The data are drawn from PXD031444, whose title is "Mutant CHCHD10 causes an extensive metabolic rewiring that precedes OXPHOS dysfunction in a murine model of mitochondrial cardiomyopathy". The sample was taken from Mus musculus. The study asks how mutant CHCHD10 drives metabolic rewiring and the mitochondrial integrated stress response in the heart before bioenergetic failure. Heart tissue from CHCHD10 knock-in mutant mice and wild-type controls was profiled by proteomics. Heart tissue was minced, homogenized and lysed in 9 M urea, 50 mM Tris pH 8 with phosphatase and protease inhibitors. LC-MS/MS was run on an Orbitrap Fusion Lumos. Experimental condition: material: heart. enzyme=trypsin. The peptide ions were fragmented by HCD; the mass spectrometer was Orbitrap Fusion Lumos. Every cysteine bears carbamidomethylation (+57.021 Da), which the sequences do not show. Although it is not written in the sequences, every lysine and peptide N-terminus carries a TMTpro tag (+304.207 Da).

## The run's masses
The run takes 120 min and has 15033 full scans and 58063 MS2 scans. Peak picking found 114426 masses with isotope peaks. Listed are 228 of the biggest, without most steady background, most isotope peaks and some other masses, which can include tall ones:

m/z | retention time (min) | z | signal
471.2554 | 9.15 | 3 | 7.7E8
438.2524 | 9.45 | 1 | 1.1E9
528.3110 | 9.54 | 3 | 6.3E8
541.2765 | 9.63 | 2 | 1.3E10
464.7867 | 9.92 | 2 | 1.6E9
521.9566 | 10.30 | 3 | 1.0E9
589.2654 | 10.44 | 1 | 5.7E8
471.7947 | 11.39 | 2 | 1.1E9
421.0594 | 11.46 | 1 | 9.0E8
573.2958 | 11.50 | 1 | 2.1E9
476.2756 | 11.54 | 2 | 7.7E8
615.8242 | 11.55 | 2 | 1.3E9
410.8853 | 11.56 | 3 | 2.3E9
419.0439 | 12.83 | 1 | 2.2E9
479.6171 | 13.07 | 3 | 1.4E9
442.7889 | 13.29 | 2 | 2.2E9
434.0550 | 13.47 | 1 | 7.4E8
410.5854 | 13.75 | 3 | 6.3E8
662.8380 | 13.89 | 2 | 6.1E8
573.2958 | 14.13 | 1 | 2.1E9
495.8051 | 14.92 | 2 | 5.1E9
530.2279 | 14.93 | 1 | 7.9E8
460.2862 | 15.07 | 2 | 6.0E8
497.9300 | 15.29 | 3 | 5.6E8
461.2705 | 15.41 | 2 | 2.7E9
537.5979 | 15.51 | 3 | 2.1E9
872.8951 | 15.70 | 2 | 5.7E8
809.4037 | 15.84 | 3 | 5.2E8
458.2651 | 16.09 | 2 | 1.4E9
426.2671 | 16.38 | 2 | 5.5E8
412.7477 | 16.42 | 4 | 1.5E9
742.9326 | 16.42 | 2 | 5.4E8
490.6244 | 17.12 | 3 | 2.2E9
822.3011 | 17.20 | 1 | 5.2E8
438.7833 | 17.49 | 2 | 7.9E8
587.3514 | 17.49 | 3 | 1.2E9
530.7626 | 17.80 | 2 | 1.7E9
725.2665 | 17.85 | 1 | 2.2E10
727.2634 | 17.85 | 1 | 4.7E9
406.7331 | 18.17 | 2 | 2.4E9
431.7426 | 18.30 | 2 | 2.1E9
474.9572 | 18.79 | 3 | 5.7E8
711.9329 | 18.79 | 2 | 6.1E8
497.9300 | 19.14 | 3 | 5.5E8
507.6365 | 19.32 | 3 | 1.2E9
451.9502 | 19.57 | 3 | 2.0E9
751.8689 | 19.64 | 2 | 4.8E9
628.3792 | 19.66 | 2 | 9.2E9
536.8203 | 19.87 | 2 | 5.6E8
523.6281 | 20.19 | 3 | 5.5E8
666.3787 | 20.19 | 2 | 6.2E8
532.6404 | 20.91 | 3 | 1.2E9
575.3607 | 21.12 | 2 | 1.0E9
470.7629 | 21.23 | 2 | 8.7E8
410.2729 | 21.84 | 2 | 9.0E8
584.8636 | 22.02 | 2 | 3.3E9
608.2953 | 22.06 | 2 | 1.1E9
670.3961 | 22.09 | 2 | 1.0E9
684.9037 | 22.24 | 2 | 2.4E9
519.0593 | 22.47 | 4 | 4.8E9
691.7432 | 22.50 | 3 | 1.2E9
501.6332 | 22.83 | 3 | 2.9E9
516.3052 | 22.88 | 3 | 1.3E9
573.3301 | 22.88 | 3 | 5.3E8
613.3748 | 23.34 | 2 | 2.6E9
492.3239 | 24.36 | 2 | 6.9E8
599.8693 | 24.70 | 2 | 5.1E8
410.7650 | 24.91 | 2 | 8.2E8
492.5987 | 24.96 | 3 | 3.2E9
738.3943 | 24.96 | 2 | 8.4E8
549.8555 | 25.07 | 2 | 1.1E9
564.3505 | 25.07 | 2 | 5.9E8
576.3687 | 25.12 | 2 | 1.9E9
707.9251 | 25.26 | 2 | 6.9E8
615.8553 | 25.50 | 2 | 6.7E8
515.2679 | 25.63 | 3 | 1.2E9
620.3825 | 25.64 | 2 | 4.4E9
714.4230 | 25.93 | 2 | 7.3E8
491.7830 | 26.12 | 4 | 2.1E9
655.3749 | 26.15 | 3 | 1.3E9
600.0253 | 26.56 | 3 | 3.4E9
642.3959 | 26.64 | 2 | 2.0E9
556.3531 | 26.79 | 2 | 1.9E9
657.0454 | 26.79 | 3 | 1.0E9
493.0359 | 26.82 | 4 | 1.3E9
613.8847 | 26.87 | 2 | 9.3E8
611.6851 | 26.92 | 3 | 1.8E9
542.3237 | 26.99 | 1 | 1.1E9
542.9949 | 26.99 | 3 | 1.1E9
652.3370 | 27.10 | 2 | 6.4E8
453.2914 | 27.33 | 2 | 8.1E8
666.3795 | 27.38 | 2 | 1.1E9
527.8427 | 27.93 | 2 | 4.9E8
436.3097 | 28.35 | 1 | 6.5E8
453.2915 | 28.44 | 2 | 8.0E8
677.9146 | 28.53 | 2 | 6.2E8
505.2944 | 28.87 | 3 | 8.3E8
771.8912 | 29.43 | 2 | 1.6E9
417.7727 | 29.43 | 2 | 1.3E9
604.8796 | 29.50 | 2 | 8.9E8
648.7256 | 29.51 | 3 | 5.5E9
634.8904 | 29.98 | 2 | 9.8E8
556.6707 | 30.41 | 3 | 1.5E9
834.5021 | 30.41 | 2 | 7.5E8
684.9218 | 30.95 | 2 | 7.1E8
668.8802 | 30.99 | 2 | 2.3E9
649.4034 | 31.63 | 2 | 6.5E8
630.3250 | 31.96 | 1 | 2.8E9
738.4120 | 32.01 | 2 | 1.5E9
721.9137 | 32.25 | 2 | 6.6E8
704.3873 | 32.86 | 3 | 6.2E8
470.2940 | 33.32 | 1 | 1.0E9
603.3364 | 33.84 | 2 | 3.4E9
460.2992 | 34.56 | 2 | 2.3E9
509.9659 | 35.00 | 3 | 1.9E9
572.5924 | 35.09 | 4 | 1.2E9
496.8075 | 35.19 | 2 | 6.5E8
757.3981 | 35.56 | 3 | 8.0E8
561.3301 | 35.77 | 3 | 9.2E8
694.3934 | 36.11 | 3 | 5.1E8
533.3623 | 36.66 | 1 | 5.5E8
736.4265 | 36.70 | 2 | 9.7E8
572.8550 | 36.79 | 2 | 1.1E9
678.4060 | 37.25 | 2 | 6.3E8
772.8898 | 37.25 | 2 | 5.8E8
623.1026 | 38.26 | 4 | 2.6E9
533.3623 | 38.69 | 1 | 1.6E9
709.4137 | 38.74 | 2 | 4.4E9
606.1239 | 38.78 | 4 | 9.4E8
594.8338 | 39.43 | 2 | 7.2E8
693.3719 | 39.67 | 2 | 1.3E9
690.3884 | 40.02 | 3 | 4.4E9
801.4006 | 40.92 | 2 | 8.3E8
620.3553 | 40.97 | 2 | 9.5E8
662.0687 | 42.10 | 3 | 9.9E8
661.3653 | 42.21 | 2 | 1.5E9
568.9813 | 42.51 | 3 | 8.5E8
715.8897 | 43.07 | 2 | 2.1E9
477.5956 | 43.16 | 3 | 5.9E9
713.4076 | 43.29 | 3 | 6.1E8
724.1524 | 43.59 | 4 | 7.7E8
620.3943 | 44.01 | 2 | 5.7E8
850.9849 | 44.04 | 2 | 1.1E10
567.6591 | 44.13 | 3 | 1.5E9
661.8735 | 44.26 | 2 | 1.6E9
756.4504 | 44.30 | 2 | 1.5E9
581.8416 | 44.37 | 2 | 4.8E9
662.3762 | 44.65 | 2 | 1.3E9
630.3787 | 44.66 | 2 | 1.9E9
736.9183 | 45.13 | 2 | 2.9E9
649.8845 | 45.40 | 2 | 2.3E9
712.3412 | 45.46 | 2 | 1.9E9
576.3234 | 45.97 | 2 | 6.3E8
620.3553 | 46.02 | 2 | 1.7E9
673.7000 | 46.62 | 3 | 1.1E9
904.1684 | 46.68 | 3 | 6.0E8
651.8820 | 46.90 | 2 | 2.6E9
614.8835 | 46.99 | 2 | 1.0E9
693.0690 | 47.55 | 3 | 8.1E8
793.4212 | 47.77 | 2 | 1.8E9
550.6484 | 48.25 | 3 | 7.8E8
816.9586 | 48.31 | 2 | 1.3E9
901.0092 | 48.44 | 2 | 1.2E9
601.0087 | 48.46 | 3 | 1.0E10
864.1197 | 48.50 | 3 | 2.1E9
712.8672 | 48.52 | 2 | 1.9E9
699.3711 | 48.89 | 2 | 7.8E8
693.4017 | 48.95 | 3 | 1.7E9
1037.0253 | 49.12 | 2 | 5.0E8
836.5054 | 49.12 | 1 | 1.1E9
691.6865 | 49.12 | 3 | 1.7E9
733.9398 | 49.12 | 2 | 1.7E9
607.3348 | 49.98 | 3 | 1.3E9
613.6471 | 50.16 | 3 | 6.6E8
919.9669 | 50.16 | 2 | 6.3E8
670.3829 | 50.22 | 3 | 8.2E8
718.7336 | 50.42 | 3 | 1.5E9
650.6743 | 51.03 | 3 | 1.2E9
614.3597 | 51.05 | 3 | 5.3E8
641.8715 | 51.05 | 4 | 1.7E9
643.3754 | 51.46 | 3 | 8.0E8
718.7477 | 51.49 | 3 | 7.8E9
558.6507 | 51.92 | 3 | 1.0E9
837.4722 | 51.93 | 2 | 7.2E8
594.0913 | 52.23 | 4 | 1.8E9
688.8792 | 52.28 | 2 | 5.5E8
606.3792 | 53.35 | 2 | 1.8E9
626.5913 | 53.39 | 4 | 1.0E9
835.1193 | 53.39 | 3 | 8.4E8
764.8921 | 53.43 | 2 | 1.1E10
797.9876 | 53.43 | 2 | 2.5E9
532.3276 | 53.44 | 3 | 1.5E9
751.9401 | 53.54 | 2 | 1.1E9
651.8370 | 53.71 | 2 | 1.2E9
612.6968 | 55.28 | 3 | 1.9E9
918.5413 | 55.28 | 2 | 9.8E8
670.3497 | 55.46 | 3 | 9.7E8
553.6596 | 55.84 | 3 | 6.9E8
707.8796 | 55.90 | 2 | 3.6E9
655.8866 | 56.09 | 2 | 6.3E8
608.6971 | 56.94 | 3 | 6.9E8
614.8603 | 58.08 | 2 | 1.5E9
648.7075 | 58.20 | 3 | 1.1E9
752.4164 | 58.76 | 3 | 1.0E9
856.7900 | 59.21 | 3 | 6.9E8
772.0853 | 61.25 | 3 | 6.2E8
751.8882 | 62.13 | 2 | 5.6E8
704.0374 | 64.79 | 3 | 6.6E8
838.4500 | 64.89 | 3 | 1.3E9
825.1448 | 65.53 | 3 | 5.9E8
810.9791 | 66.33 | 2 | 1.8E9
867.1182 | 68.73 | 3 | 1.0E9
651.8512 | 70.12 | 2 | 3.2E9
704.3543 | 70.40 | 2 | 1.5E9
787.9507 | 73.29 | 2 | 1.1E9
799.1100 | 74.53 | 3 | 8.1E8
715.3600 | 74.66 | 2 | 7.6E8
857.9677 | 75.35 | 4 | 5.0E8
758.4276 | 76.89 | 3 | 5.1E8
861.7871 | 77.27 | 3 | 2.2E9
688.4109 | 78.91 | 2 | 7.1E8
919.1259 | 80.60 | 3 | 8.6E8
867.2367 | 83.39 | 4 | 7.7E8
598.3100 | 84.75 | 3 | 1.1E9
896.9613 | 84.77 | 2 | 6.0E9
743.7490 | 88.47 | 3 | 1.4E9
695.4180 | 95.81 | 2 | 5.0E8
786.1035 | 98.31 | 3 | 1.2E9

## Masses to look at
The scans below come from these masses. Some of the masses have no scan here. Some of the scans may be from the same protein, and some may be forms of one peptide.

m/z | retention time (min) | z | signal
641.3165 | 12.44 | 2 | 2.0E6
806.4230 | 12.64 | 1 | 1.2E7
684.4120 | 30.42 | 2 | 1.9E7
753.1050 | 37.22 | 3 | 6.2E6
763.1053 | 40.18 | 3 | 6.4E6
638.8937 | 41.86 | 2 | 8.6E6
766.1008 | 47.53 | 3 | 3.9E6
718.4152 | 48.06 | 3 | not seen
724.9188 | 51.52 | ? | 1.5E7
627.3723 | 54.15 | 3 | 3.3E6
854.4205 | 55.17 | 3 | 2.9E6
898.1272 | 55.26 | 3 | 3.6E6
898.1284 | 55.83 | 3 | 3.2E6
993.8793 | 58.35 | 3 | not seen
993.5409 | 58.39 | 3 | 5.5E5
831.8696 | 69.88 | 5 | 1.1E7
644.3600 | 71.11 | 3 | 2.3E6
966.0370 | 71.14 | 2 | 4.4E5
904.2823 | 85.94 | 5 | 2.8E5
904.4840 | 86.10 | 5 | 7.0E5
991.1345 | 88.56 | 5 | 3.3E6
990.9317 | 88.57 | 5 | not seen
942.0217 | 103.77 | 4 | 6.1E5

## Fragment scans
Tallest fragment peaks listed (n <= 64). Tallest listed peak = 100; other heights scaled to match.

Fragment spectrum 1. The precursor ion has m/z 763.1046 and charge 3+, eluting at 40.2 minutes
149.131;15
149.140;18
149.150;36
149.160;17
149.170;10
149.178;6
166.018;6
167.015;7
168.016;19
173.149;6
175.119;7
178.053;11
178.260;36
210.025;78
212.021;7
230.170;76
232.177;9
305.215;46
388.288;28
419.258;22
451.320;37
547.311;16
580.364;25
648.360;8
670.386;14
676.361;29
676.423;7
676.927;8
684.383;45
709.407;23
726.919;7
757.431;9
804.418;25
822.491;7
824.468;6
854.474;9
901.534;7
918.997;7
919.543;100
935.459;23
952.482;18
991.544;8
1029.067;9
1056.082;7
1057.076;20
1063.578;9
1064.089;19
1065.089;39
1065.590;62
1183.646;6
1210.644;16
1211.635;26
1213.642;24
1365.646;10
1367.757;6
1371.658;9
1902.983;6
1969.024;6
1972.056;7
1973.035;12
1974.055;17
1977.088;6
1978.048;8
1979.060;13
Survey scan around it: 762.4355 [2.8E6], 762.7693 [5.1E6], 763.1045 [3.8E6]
Peak assignments:
- 305.215: whole tag
- 419.258: b1
- 451.320: y1
- 547.311: b2
- 580.364: y2
- 648.360: a3
- 676.361: b3
- 676.423: y6(2+)
- 676.927: y6(2+) 13C
- 684.383: b6(2+)
- 709.407: y3
- 804.418: b4
- 822.491: y4
- 901.534: y5-18
- 919.543: y5
- 935.459: b5
- 1367.757: b6
Matches:
#1 NQEQMKPLEEK via the M+1 peak | 90%
Source protein: 26S proteasome regulatory subunit 4 (Psmc1, P62192)

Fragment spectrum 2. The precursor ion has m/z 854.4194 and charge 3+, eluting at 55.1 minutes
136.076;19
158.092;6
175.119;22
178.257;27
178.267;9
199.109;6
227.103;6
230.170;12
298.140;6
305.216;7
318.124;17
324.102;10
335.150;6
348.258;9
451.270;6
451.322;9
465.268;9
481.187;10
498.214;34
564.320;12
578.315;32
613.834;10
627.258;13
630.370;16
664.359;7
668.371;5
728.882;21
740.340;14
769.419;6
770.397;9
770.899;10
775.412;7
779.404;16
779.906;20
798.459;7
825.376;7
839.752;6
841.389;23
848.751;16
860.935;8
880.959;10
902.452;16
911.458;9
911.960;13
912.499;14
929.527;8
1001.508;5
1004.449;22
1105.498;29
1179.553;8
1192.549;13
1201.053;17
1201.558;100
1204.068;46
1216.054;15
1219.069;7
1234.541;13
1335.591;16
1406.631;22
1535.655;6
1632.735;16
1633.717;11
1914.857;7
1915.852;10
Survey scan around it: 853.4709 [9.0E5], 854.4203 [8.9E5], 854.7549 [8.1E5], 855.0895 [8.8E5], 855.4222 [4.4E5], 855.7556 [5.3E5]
Peak assignments:
- 136.076: imm(Y)
- 158.092: y1-17
- 175.119: y1
- 199.109: int(PE-28)
- 227.103: int(PE)
- 298.140: int(PEA)
- 305.216: whole tag
- 318.124: y2-17
- 324.102: int(YC)
- 335.150: y2
- 465.268: b5(2+)
- 481.187: y3-17
- 498.214: y3
- 578.315: b7(2+)
- 613.834: b8(2+)
- 627.258: y4
- 630.370: b2-17
- 664.359: b9(2+)
- 728.882: b10(2+)
- 740.340: y5
- 770.397: b11-18(2+)
- 770.899: b11-18(2+) 13C
- 779.404: b11(2+)
- 779.906: b11(2+) 13C
- 798.459: b4-17
- 841.389: y6
- 848.751: precursor-17(3+)
- 860.935: b12(2+)
- 902.452: b13-18(2+)
- 911.458: b13(2+)
- 911.960: b13(2+) 13C
- 912.499: b5-17
- 929.527: b5
- 1004.449: y7
- 1105.498: y8
- 1234.541: y9
- 1335.591: y10
- 1406.631: y11
- 1632.735: y13
- 1914.857: y16
- 1915.852: y16 13C
Matches:
#1 WRPANPEATETYTLEYCR | 99%
Source protein: Cardiomyopathy-associated protein 5 (Cmya5, Q70KF4)

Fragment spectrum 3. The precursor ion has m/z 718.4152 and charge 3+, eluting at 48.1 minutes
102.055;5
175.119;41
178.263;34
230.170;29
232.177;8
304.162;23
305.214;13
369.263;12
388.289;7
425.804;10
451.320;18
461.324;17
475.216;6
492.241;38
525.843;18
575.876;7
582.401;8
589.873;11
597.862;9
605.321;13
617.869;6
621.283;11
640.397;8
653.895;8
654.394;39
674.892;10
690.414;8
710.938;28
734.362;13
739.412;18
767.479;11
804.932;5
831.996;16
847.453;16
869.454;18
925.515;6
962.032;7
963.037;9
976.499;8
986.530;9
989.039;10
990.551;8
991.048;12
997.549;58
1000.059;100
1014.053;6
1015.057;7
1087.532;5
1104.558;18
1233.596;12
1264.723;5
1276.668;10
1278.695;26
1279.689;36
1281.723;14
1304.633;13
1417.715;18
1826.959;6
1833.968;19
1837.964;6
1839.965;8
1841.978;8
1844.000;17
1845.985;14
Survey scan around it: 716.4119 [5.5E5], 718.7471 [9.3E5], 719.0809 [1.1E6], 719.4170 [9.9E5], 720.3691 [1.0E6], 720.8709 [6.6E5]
Peak assignments:
- 102.055: imm(E)
- 175.119: y1
- 304.162: y2
- 305.214: whole tag
- 369.263: b1(2+)
- 425.804: b2(2+)
- 461.324: b3(2+)
- 525.843: b4(2+)
- 589.873: b5(2+)
- 654.394: b6(2+)
- 710.938: b7(2+)
- 767.479: b8(2+)
Matches:
#1 KLAEQELLDSNER | 90%
Source protein: Myosin-3 (Myh3, P13541)

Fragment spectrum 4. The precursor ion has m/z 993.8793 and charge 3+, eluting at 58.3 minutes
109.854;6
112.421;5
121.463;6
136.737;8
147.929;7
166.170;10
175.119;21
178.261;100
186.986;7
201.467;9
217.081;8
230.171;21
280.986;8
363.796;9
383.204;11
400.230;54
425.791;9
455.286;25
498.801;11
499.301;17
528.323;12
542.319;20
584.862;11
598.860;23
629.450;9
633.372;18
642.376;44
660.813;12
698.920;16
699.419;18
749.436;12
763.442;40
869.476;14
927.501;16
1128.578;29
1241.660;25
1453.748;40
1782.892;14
Peak assignments:
- 175.119: y1
- 383.204: y3-17
- 400.230: y3
- 455.286: b3(2+)
- 498.801: b4(2+)
- 499.301: y4
- 542.319: b5(2+)
- 598.860: b6(2+)
- 633.372: b7-18(2+)
- 642.376: b7(2+)
- 698.920: b8(2+)
- 699.419: b8(2+) 13C
- 763.442: b9(2+)
- 869.476: b11(2+)
- 927.501: y9
- 1128.578: y11
- 1241.660: y12
- 1453.748: y14
- 1782.892: y17
Matches:
#1 GKDSSISLEPDLSNGGSNIVPQR via the M+1 peak | 99%
Source protein: Cardiomyopathy-associated protein 5 (Cmya5, Q70KF4)

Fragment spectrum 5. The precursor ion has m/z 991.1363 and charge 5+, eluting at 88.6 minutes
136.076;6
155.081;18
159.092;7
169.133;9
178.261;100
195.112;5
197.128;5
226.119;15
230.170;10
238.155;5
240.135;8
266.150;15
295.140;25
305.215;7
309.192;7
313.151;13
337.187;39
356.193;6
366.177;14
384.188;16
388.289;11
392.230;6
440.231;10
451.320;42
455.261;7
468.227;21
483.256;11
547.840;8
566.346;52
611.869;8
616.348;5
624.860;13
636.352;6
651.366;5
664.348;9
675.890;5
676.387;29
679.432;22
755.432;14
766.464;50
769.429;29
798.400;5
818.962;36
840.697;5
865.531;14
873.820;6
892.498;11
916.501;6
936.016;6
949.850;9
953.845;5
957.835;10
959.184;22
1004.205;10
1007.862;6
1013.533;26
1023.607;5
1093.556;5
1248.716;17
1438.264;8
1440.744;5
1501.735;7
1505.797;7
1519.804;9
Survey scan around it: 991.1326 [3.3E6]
Peak assignments:
- 136.076: imm(Y)
- 155.081: int(PG)
- 159.092: imm(W)
- 169.133: int(PV-28)
- 195.112: int(PP)
- 197.128: int(PV)
- 226.119: int(PGA)
- 240.135: int(PAA)
- 266.150: int(PPA)
- 305.215: whole tag
- 313.151: int(PGAS)
- 337.187: int(PPAA)
- 384.188: int(PGASA)
- 451.320: y1
- 468.227: int(PPAAM)
- 483.256: int(PGASAV)
- 547.840: b4(2+)
- 566.346: y2
- 611.869: b5(2+)
- 616.348: y10-17(2+)
- 624.860: y10(2+)
- 676.387: b6(2+)
- 679.432: y3
- 766.464: y4
- 769.429: b7(2+)
- 818.962: b8(2+)
- 865.531: y5
- 892.498: b9(2+)
- 936.016: b10(2+)
- 959.184: b16(3+)
- 1013.533: b17(3+)
- 1023.607: y7
- 1093.556: b13(2+)
- 1248.716: y10
- 1438.264: b16(2+)
- 1519.804: b17(2+)
Matches:
#1 EKEVQEWVFSEGEKQEYPPAAMPVPGASAVSLDK via the M+2 peak | 99%
Source protein: Cardiomyopathy-associated protein 5 (Cmya5, Q70KF4)

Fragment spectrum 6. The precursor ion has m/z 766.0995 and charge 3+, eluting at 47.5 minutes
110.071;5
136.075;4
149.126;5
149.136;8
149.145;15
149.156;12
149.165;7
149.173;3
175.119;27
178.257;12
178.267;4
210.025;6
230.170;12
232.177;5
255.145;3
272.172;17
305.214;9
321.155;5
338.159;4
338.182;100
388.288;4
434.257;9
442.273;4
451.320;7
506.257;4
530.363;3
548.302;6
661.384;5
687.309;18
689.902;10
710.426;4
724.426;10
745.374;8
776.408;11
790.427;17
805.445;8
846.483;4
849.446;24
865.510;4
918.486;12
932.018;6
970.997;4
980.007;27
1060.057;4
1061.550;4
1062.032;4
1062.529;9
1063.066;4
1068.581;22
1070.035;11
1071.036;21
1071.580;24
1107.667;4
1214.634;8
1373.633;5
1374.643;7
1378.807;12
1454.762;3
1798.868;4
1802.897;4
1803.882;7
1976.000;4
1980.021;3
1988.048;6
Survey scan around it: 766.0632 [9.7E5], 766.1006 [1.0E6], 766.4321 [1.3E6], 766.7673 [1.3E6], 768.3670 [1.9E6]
Peak assignments:
- 175.119: y1
- 305.214: whole tag
- 434.257: b1
- 506.257: y4
- 548.302: b2
- 661.384: b3
- 689.902: y9(2+)
- 724.426: b7(2+)
- 790.427: b4
- 846.483: b9(2+)
- 849.446: y7
- 918.486: b5
- 932.018: y13(2+)
- 1378.807: y9
Matches:
#1 ENLEQPKPFVTTER | 99%
Source protein: Cardiomyopathy-associated protein 5 (Cmya5, Q70KF4)

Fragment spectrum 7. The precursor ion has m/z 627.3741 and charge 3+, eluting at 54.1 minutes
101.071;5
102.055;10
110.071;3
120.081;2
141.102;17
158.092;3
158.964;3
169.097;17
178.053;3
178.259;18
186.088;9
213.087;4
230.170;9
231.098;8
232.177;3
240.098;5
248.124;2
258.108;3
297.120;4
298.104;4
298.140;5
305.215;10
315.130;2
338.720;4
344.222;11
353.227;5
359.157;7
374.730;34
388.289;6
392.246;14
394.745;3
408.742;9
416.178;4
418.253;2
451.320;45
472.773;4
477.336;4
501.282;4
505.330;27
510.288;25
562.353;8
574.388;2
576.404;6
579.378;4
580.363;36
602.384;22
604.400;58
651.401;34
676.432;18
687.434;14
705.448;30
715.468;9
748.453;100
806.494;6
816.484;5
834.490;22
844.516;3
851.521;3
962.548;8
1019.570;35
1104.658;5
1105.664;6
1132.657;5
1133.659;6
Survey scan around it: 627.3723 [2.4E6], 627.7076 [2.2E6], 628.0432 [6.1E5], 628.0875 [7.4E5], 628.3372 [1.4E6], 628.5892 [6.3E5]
Peak assignments:
- 101.071: imm(Q)
- 102.055: imm(E)
- 141.102: int(PA-28)
- 158.092: int(QG-28)
- 169.097: int(PA)
- 186.088: int(QG)
- 213.087: int(TE-18)
- 231.098: int(TE)
- 240.098: int(EQ-18)
- 258.108: int(EQ)
- 297.120: int(EQG-18)
- 298.140: int(PAE)
- 305.215: whole tag
- 315.130: int(EQG)
- 359.157: int(TEQ)
- 374.730: y4(2+)
- 392.246: b1
- 416.178: int(TEQG)
- 451.320: y1
- 477.336: a2
- 505.330: b2
- 562.353: y2-18
- 576.404: a3
- 580.363: y2
- 604.400: b3
- 651.401: y3
- 687.434: b4-18
- 705.448: b4
- 748.453: y4
- 806.494: a5
- 816.484: b5-18
- 834.490: b5
- 844.516: y5-17
- 962.548: b6
- 1019.570: b7
- 1104.658: a8
- 1105.664: a8 13C
- 1132.657: b8
- 1133.659: b8 13C
Matches:
#1 SLVTEQGLPAEK | 99%
Source protein: Cardiomyopathy-associated protein 5 (Cmya5, Q70KF4)

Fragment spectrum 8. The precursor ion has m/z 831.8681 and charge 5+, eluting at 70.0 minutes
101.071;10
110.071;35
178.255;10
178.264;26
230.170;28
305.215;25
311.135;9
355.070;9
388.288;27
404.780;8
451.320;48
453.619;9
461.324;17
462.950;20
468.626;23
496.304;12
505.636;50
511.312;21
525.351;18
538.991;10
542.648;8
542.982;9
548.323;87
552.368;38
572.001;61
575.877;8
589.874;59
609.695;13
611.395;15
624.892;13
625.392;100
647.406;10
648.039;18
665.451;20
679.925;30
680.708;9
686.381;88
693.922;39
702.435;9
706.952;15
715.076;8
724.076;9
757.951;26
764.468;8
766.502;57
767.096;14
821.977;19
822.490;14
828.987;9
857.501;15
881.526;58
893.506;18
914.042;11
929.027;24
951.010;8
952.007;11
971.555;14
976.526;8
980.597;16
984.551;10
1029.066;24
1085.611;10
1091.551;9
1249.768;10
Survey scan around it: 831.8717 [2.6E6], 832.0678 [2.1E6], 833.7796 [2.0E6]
Peak assignments:
- 101.071: imm(Q)
- 110.071: imm(H)
- 305.215: whole tag
- 404.780: b2(2+)
- 451.320: y1
- 461.324: b3(2+)
- 462.950: b7(3+)
- 505.636: b8(3+)
- 525.351: b4(2+)
- 548.323: b9(3+)
- 589.874: b5(2+)
- 625.392: b6(2+)
- 647.406: int(DKV)
- 693.922: b7(2+)
- 757.951: b8(2+)
- 821.977: b9(2+)
- 1249.768: b6
Matches:
#1 KALQEAHQQTLDDLQAEEDKVNSLSK | 90%
Source protein: Myosin-3 (Myh3, P13541)

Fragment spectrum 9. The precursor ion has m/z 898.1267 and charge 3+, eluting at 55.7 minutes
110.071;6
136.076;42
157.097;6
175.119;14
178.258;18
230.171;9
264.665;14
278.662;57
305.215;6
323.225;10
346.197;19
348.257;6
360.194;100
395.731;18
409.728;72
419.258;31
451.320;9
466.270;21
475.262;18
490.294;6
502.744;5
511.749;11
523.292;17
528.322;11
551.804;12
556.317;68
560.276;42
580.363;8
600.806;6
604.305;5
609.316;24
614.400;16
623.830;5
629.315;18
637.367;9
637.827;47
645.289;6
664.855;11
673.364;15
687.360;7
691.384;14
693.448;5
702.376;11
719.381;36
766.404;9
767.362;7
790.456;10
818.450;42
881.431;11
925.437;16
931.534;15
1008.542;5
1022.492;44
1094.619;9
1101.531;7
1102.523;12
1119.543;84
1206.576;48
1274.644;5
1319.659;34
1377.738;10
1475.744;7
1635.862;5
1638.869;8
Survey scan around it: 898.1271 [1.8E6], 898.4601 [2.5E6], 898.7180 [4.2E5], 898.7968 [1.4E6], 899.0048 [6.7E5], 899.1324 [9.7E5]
Peak assignments:
- 110.071: imm(H)
- 136.076: imm(Y)
- 157.097: int(GV)
- 175.119: y1
- 278.662: b3(2+)
- 305.215: whole tag
- 360.194: b4(2+)
- 409.728: b5(2+)
- 419.258: b2
- 466.270: b6(2+)
- 475.262: y5
- 502.744: y10-18(2+)
- 511.749: y10(2+)
- 523.292: b7(2+)
- 528.322: a3
- 551.804: b8(2+)
- 556.317: b3
- 560.276: y11(2+)
- 600.806: b9-17(2+)
- 604.305: y6
- 609.316: b9(2+)
- 629.315: b10-17(2+)
- 637.827: b10(2+)
- 645.289: int(PPGTYE)
- 687.360: b11(2+)
- 691.384: a4
- 719.381: b4
- 767.362: y7
- 790.456: a5
- 818.450: b5
- 881.431: y18(2+)
- 925.437: y9
- 931.534: b6
- 1022.492: y10
- 1101.531: y11-18
- 1102.523: y11-17
- 1119.543: y11
- 1206.576: y12
- 1274.644: b10
- 1319.659: y13
- 1475.744: y15
Matches:
#1 GGHYVLNGDGVLSPPGTYEAAGTR | 99%
Source protein: ADAMTS-like 5 (Adamtsl5, D3Z689)

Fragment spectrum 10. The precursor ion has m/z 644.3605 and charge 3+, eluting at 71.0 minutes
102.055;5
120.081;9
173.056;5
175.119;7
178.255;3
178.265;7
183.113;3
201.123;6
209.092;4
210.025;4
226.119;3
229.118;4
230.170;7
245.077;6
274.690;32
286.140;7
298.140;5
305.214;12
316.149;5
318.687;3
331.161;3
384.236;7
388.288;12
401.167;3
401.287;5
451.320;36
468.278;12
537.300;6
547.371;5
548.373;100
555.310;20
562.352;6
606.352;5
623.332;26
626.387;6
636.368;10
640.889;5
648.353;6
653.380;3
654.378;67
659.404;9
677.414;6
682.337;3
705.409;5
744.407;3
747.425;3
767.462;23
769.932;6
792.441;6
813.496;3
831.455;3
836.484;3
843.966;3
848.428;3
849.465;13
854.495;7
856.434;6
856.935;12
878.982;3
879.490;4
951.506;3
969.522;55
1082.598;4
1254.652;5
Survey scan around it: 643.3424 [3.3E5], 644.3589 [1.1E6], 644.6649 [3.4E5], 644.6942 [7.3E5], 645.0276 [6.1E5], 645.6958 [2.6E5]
Peak assignments:
- 102.055: imm(E)
- 173.056: int(GD)
- 183.113: int(LS-18)
- 201.123: int(LS)
- 229.118: int(DL)
- 245.077: int(DE)
- 274.690: y2(2+)
- 286.140: int(DLG)
- 298.140: int(LSD-18)
- 305.214: whole tag
- 316.149: int(LSD)
- 401.167: int(DLGD)
- 451.320: y1
- 468.278: b1
- 537.300: b2-18
- 548.373: y2
- 555.310: b2
- 626.387: a3
- 636.368: b3-18
- 654.378: b3
- 659.404: y3-18
- 677.414: y3
- 767.462: b4
- 792.441: y4
- 831.455: y5-18
- 836.484: b5-18
- 849.465: y5
- 854.495: b5
- 951.506: b6-18
- 969.522: b6
- 1082.598: b7
- 1254.652: b9
Matches:
#1 YSVLSDLGDEPK | 99%
Source protein: Cardiomyopathy-associated protein 5 (Cmya5, Q70KF4)

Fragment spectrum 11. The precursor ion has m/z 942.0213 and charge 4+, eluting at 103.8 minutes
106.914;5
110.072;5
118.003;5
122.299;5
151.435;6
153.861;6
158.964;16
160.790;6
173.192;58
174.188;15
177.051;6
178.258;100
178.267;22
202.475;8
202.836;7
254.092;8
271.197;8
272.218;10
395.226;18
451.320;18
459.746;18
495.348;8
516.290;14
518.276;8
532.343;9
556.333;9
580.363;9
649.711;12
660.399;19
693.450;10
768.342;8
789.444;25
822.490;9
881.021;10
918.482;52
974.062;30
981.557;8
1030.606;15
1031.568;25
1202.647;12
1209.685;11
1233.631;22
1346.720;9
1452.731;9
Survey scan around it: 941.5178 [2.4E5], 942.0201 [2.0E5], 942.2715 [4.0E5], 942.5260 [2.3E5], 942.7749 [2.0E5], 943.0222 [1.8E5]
Peak assignments:
- 110.072: imm(H)
- 451.320: y1
- 532.343: b2
- 580.363: y2
- 693.450: y3
- 789.444: b4
- 822.490: y4
- 918.482: b5
- 1031.568: b6
- 1346.720: b19(2+)
Matches:
#1 NLEQEIADLTEQIAENGKSIHELEK via the M+1 peak | 85%
#2 another sequence or form | 15%
Source protein: Myosin-3 (Myh3, P13541)

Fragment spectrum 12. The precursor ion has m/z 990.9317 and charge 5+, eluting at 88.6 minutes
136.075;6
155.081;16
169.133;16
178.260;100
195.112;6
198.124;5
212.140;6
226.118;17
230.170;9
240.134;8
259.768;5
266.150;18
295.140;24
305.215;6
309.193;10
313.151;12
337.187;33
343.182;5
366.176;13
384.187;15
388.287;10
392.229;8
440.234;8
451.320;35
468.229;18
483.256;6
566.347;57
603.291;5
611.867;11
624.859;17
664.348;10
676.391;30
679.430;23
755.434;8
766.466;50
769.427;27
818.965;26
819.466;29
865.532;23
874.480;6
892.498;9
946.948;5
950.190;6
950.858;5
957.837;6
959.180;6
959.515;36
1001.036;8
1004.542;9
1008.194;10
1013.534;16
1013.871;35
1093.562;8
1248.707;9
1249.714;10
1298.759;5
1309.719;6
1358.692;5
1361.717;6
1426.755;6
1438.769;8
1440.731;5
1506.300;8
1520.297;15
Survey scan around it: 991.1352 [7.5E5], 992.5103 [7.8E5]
Peak assignments:
- 136.075: imm(Y)
- 155.081: int(PG)
- 195.112: int(PP)
- 226.118: int(PGA)
- 240.134: int(PAA)
- 266.150: int(PPA)
- 305.215: whole tag
- 313.151: int(PGAS)
- 337.187: int(PPAA)
- 384.187: int(PGASA)
- 451.320: y1
- 468.229: int(PPAAM)
- 483.256: int(PGASAV)
- 566.347: y2
- 611.867: b5(2+)
- 624.859: y10(2+)
- 676.391: b6(2+)
- 679.430: y3
- 766.466: y4
- 769.427: b7(2+)
- 818.965: b8(2+)
- 819.466: b8(2+) 13C
- 865.532: y5
- 892.498: b9(2+)
- 959.515: b16(3+)
- 1013.871: b17(3+)
- 1093.562: b13(2+)
- 1248.707: y10
- 1249.714: y10 13C
- 1309.719: b14(2+)
- 1438.769: b16(2+)
- 1520.297: b17(2+)
Matches:
#1 EKEVQEWVFSEGEKQ(+0.98)EYPPAAMPVPGASAVSLDK | 80%
#2 EKEVQEWVFSEGEKQEYPPAAMPVPGASAVSLDK via the M+1 peak | 10%
The extra dalton could be deamidation or an isotope peak.
Source protein: Cardiomyopathy-associated protein 5 (Cmya5, Q70KF4)

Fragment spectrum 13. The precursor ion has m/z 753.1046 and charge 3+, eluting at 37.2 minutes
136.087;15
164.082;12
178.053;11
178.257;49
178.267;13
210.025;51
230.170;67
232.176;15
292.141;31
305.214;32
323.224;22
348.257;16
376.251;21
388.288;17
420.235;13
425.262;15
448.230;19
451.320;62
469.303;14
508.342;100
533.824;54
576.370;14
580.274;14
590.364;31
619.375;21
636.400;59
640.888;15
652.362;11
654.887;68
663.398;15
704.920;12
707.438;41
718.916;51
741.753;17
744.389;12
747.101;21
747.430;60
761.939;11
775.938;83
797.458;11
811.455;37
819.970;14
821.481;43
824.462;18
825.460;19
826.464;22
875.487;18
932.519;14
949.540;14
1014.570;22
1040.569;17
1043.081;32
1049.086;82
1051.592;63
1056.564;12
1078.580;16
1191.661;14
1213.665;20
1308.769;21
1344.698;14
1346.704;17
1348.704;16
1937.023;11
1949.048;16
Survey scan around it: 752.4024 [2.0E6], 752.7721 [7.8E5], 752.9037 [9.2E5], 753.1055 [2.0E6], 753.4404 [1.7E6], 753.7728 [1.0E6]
Peak assignments:
- 305.214: whole tag
- 348.257: a1
- 376.251: b1
- 451.320: y1
- 469.303: b3(2+)
- 508.342: y2
- 533.824: b4(2+)
- 590.364: b5(2+)
- 619.375: y3-17
- 636.400: y3
- 654.887: b6(2+)
- 707.438: y4
- 718.916: b7(2+)
- 747.101: precursor-18(3+)
- 747.430: precursor-17(3+)
- 775.938: b8(2+)
- 811.455: b9(2+)
- 821.481: y5
- 875.487: b10(2+)
- 932.519: y6-17
- 949.540: y6
- 1078.580: y7
- 1191.661: y8
- 1308.769: b6
Matches:
#1 AKEELEQNAQGK | 99%
Source protein: Cardiomyopathy-associated protein 5 (Cmya5, Q70KF4)

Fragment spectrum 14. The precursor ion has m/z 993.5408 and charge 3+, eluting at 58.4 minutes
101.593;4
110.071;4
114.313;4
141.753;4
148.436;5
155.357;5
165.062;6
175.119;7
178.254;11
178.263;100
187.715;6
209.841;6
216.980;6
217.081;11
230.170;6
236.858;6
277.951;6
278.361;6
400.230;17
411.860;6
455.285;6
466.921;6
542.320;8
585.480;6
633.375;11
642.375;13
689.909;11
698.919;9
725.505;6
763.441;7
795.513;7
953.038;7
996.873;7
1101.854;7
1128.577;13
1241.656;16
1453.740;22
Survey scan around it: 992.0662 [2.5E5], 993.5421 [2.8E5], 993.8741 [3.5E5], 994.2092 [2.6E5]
Peak assignments:
- 175.119: y1
- 400.230: y3
- 455.285: b3(2+)
- 542.320: b5(2+)
- 633.375: b7-18(2+)
- 642.375: b7(2+)
- 689.909: b8-18(2+)
- 698.919: b8(2+)
- 763.441: b9(2+)
- 1128.577: y11
- 1241.656: y12
- 1453.740: y14
Matches:
#1 GKDSSISLEPDLSNGGSNIVPQR | 90%
Source protein: Cardiomyopathy-associated protein 5 (Cmya5, Q70KF4)

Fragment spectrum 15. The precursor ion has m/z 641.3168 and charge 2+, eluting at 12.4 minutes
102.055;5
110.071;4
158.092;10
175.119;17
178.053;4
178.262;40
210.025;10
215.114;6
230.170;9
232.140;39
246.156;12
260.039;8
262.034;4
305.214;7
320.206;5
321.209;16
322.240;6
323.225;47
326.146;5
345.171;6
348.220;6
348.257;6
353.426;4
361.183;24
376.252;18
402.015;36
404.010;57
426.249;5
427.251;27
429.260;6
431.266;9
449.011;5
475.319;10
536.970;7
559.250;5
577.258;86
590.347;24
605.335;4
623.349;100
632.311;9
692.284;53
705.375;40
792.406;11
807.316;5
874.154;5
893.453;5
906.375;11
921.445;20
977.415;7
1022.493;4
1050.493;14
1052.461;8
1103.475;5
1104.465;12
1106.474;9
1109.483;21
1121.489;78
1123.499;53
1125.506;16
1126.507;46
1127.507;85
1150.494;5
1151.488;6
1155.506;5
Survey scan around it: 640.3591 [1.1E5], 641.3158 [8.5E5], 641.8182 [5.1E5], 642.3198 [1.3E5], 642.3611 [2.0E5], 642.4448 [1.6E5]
Peak assignments:
- 102.055: imm(E)
- 158.092: y1-17
- 175.119: y1
- 215.114: y2-17
- 232.140: y2
- 305.214: whole tag
- 348.257: a1
- 361.183: y3
- 376.252: b1
- 475.319: b2
- 559.250: y5-18
- 577.258: y5
- 590.347: b3
- 632.311: precursor-18(2+)
- 692.284: y6
- 705.375: b4
- 792.406: b5
- 807.316: y7
- 893.453: a6
- 906.375: y8
- 921.445: b6
- 1022.493: a7
- 1050.493: b7
Matches:
#1 AVDDSEEGR | 99%
Source protein: Cardiomyopathy-associated protein 5 (Cmya5, Q70KF4)

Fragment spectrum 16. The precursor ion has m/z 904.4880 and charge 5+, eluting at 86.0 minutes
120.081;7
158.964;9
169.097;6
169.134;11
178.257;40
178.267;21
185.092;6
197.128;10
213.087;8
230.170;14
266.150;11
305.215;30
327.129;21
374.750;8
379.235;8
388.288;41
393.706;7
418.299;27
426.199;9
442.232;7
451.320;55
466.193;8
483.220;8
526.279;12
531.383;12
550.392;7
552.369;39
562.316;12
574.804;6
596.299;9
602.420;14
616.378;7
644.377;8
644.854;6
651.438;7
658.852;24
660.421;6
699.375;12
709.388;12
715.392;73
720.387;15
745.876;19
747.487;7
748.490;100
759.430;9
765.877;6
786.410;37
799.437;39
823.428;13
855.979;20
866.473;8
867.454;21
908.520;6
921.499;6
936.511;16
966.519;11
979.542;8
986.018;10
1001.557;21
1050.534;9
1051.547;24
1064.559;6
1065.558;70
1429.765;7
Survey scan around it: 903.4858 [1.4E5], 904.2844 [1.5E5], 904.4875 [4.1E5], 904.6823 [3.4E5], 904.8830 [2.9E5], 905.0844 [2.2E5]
Peak assignments:
- 169.097: int(PA)
- 169.134: int(VP-28)
- 185.092: int(SP)
- 197.128: int(VP)
- 266.150: int(PPA)
- 305.215: whole tag
- 374.750: y4(2+)
- 379.235: int(PPAL)
- 393.706: b5(2+)
- 442.232: b6(2+)
- 451.320: y1
- 526.279: b8(2+)
- 552.369: y2
- 562.316: b3
- 574.804: b9(2+)
- 651.438: y3
- 658.852: b11(2+)
- 699.375: b4
- 715.392: b12(2+)
- 748.490: y4
- 786.410: b5
- 799.437: b14(2+)
- 855.979: b15(2+)
- 921.499: b16(2+)
- 986.018: b17(2+)
- 1050.534: b18(2+)
- 1051.547: b8
- 1429.765: b12
Matches:
#1 GAEHSPPAPPALPALMEEMGKDTEASSSATTVPVTK via the M+1 peak | 90%
Source protein: a variant or close relative of Cardiomyopathy-associated protein 5 (Cmya5, Q70KF4)

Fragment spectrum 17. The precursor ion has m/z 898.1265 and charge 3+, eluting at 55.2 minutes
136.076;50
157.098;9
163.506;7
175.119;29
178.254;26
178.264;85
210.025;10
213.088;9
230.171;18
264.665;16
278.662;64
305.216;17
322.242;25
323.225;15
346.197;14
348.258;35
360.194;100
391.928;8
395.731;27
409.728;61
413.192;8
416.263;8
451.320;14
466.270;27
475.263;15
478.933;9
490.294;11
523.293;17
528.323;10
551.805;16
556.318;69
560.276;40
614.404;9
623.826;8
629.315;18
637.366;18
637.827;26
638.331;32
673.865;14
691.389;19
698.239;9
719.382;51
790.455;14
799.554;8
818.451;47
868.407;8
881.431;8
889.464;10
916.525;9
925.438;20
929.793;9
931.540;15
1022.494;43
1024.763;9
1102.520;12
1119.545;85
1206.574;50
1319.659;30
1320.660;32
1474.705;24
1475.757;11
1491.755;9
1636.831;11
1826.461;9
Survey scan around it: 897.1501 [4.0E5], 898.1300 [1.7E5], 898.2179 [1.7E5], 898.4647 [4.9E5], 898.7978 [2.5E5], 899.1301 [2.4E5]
Same precursor as scan 9. Recurring here: scan 9's y9, y10, y11, y11(2+), y12, y13, y15 and y18(2+).
Peak assignments:
- 136.076: imm(Y)
- 157.098: int(GV)
- 175.119: y1
- 278.662: b3(2+)
- 305.216: whole tag
- 360.194: b4(2+)
- 409.728: b5(2+)
- 466.270: b6(2+)
- 475.263: y5
- 523.293: b7(2+)
- 528.323: a3
- 551.805: b8(2+)
- 556.318: b3
- 560.276: y11(2+)
- 629.315: b10-17(2+)
- 637.827: b10(2+)
- 638.331: b10(2+) 13C
- 691.389: a4
- 719.382: b4
- 790.455: a5
- 818.451: b5
- 881.431: y18(2+)
- 925.438: y9
- 931.540: b6
- 1022.494: y10
- 1102.520: y11-17
- 1119.545: y11
- 1206.574: y12
- 1319.659: y13
- 1320.660: y13 13C
- 1475.757: y15
Matches:
#1 GGHYVLNGDGVLSPPGTYEAAGTR | 99%
Source protein: ADAMTS-like 5 (Adamtsl5, D3Z689)

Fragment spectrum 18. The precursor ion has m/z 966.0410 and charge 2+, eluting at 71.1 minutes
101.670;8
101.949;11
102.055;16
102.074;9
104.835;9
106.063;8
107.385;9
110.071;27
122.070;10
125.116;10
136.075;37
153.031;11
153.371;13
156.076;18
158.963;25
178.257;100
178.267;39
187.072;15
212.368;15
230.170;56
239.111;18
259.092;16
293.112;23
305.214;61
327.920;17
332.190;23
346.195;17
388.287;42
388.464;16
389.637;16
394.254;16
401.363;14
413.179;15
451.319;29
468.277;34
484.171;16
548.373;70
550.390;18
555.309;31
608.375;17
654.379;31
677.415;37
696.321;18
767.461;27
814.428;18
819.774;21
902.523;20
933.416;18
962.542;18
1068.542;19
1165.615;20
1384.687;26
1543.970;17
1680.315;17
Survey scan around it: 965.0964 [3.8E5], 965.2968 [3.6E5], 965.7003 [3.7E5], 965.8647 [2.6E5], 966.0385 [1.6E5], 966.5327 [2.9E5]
The same neutral mass as scan 10, at another charge and at about the same time. Recurring here: scan 10's b1, b2, b3, b4, y1, y2 and y3.
Peak assignments:
- 102.055: imm(E)
- 136.075: imm(Y)
- 305.214: whole tag
- 451.319: y1
- 468.277: b1
- 548.373: y2
- 555.309: b2
- 654.379: b3
- 677.415: y3
- 767.461: b4
- 962.542: y6
Matches:
#1 YSVLSDLGDEPK | 99%
Source protein: Cardiomyopathy-associated protein 5 (Cmya5, Q70KF4)

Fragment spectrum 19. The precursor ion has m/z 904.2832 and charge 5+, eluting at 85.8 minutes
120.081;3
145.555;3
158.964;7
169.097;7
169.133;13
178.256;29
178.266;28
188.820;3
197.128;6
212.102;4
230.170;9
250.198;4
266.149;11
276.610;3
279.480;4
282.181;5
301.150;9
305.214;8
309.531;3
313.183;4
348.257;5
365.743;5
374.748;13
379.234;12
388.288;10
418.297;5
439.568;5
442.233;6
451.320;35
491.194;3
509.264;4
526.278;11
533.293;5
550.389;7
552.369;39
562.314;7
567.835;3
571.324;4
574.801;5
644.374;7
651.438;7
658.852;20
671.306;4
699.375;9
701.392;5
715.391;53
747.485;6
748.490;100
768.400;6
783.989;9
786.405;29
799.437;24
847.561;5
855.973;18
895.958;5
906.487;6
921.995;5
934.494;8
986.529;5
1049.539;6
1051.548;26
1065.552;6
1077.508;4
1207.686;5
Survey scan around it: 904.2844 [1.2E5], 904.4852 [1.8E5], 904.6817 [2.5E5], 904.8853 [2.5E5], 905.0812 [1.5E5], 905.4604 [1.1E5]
Peak assignments:
- 169.097: int(PA)
- 169.133: int(VP-28)
- 197.128: int(VP)
- 266.149: int(PPA)
- 282.181: int(PAL)
- 305.214: whole tag
- 365.743: y4-18(2+)
- 374.748: y4(2+)
- 379.234: int(PPAL)
- 442.233: b6(2+)
- 451.320: y1
- 526.278: b8(2+)
- 552.369: y2
- 562.314: b3
- 574.801: b9(2+)
- 651.438: y3
- 658.852: b11(2+)
- 671.306: int(PALMEE)
- 699.375: b4
- 715.391: b12(2+)
- 748.490: y4
- 768.400: b5-18
- 786.405: b5
- 799.437: b14(2+)
- 847.561: y5
- 855.973: b15(2+)
- 1051.548: b8
Matches:
#1 GAEHSPPAPPALPALMEEMGKDTEASSSATTVPVTK | 90%
Source protein: a variant or close relative of Cardiomyopathy-associated protein 5 (Cmya5, Q70KF4)

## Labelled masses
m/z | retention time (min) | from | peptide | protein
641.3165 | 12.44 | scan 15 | AVDDSEEGR | Cmya5
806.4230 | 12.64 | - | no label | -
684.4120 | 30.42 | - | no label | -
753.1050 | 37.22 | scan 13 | AKEELEQNAQGK | Cmya5
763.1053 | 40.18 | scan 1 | NQEQMKPLEEK via the M+1 peak | Psmc1
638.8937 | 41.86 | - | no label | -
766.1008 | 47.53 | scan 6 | ENLEQPKPFVTTER | Cmya5
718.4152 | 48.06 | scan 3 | KLAEQELLDSNER | Myh3
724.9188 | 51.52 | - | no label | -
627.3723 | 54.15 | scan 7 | SLVTEQGLPAEK | Cmya5
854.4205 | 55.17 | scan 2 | WRPANPEATETYTLEYCR | Cmya5
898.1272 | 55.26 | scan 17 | GGHYVLNGDGVLSPPGTYEAAGTR | Adamtsl5
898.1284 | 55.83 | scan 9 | GGHYVLNGDGVLSPPGTYEAAGTR | Adamtsl5
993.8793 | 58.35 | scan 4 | GKDSSISLEPDLSNGGSNIVPQR via the M+1 peak | Cmya5
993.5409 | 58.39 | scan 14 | GKDSSISLEPDLSNGGSNIVPQR | Cmya5
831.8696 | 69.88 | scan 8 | KALQEAHQQTLDDLQAEEDKVNSLSK | Myh3
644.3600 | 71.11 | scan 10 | YSVLSDLGDEPK | Cmya5
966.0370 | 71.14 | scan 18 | YSVLSDLGDEPK | Cmya5
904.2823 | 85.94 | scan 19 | GAEHSPPAPPALPALMEEMGKDTEASSSATTVPVTK | a variant or close relative of Cmya5
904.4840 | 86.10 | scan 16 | GAEHSPPAPPALPALMEEMGKDTEASSSATTVPVTK via the M+1 peak | a variant or close relative of Cmya5
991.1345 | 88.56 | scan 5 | EKEVQEWVFSEGEKQEYPPAAMPVPGASAVSLDK via the M+2 peak | Cmya5
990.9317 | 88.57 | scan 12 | EKEVQEWVFSEGEKQ(+0.98)EYPPAAMPVPGASAVSLDK (uncertain) | Cmya5
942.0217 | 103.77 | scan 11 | NLEQEIADLTEQIAENGKSIHELEK via the M+1 peak | Myh3

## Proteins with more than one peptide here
- Scans 2, 4, 5, 6, 7, 10, 12, 13, 14, 15, 16, 18 and 19: 9 peptides of Cardiomyopathy-associated protein 5 (Cmya5, Q70KF4) or of its close relatives.
- Scans 3, 8 and 11: 3 peptides of Myosin-3 (Myh3, P13541). These scans cover residues 998-1023, 1505-1529 and 1701-1713 of its 1940 residues.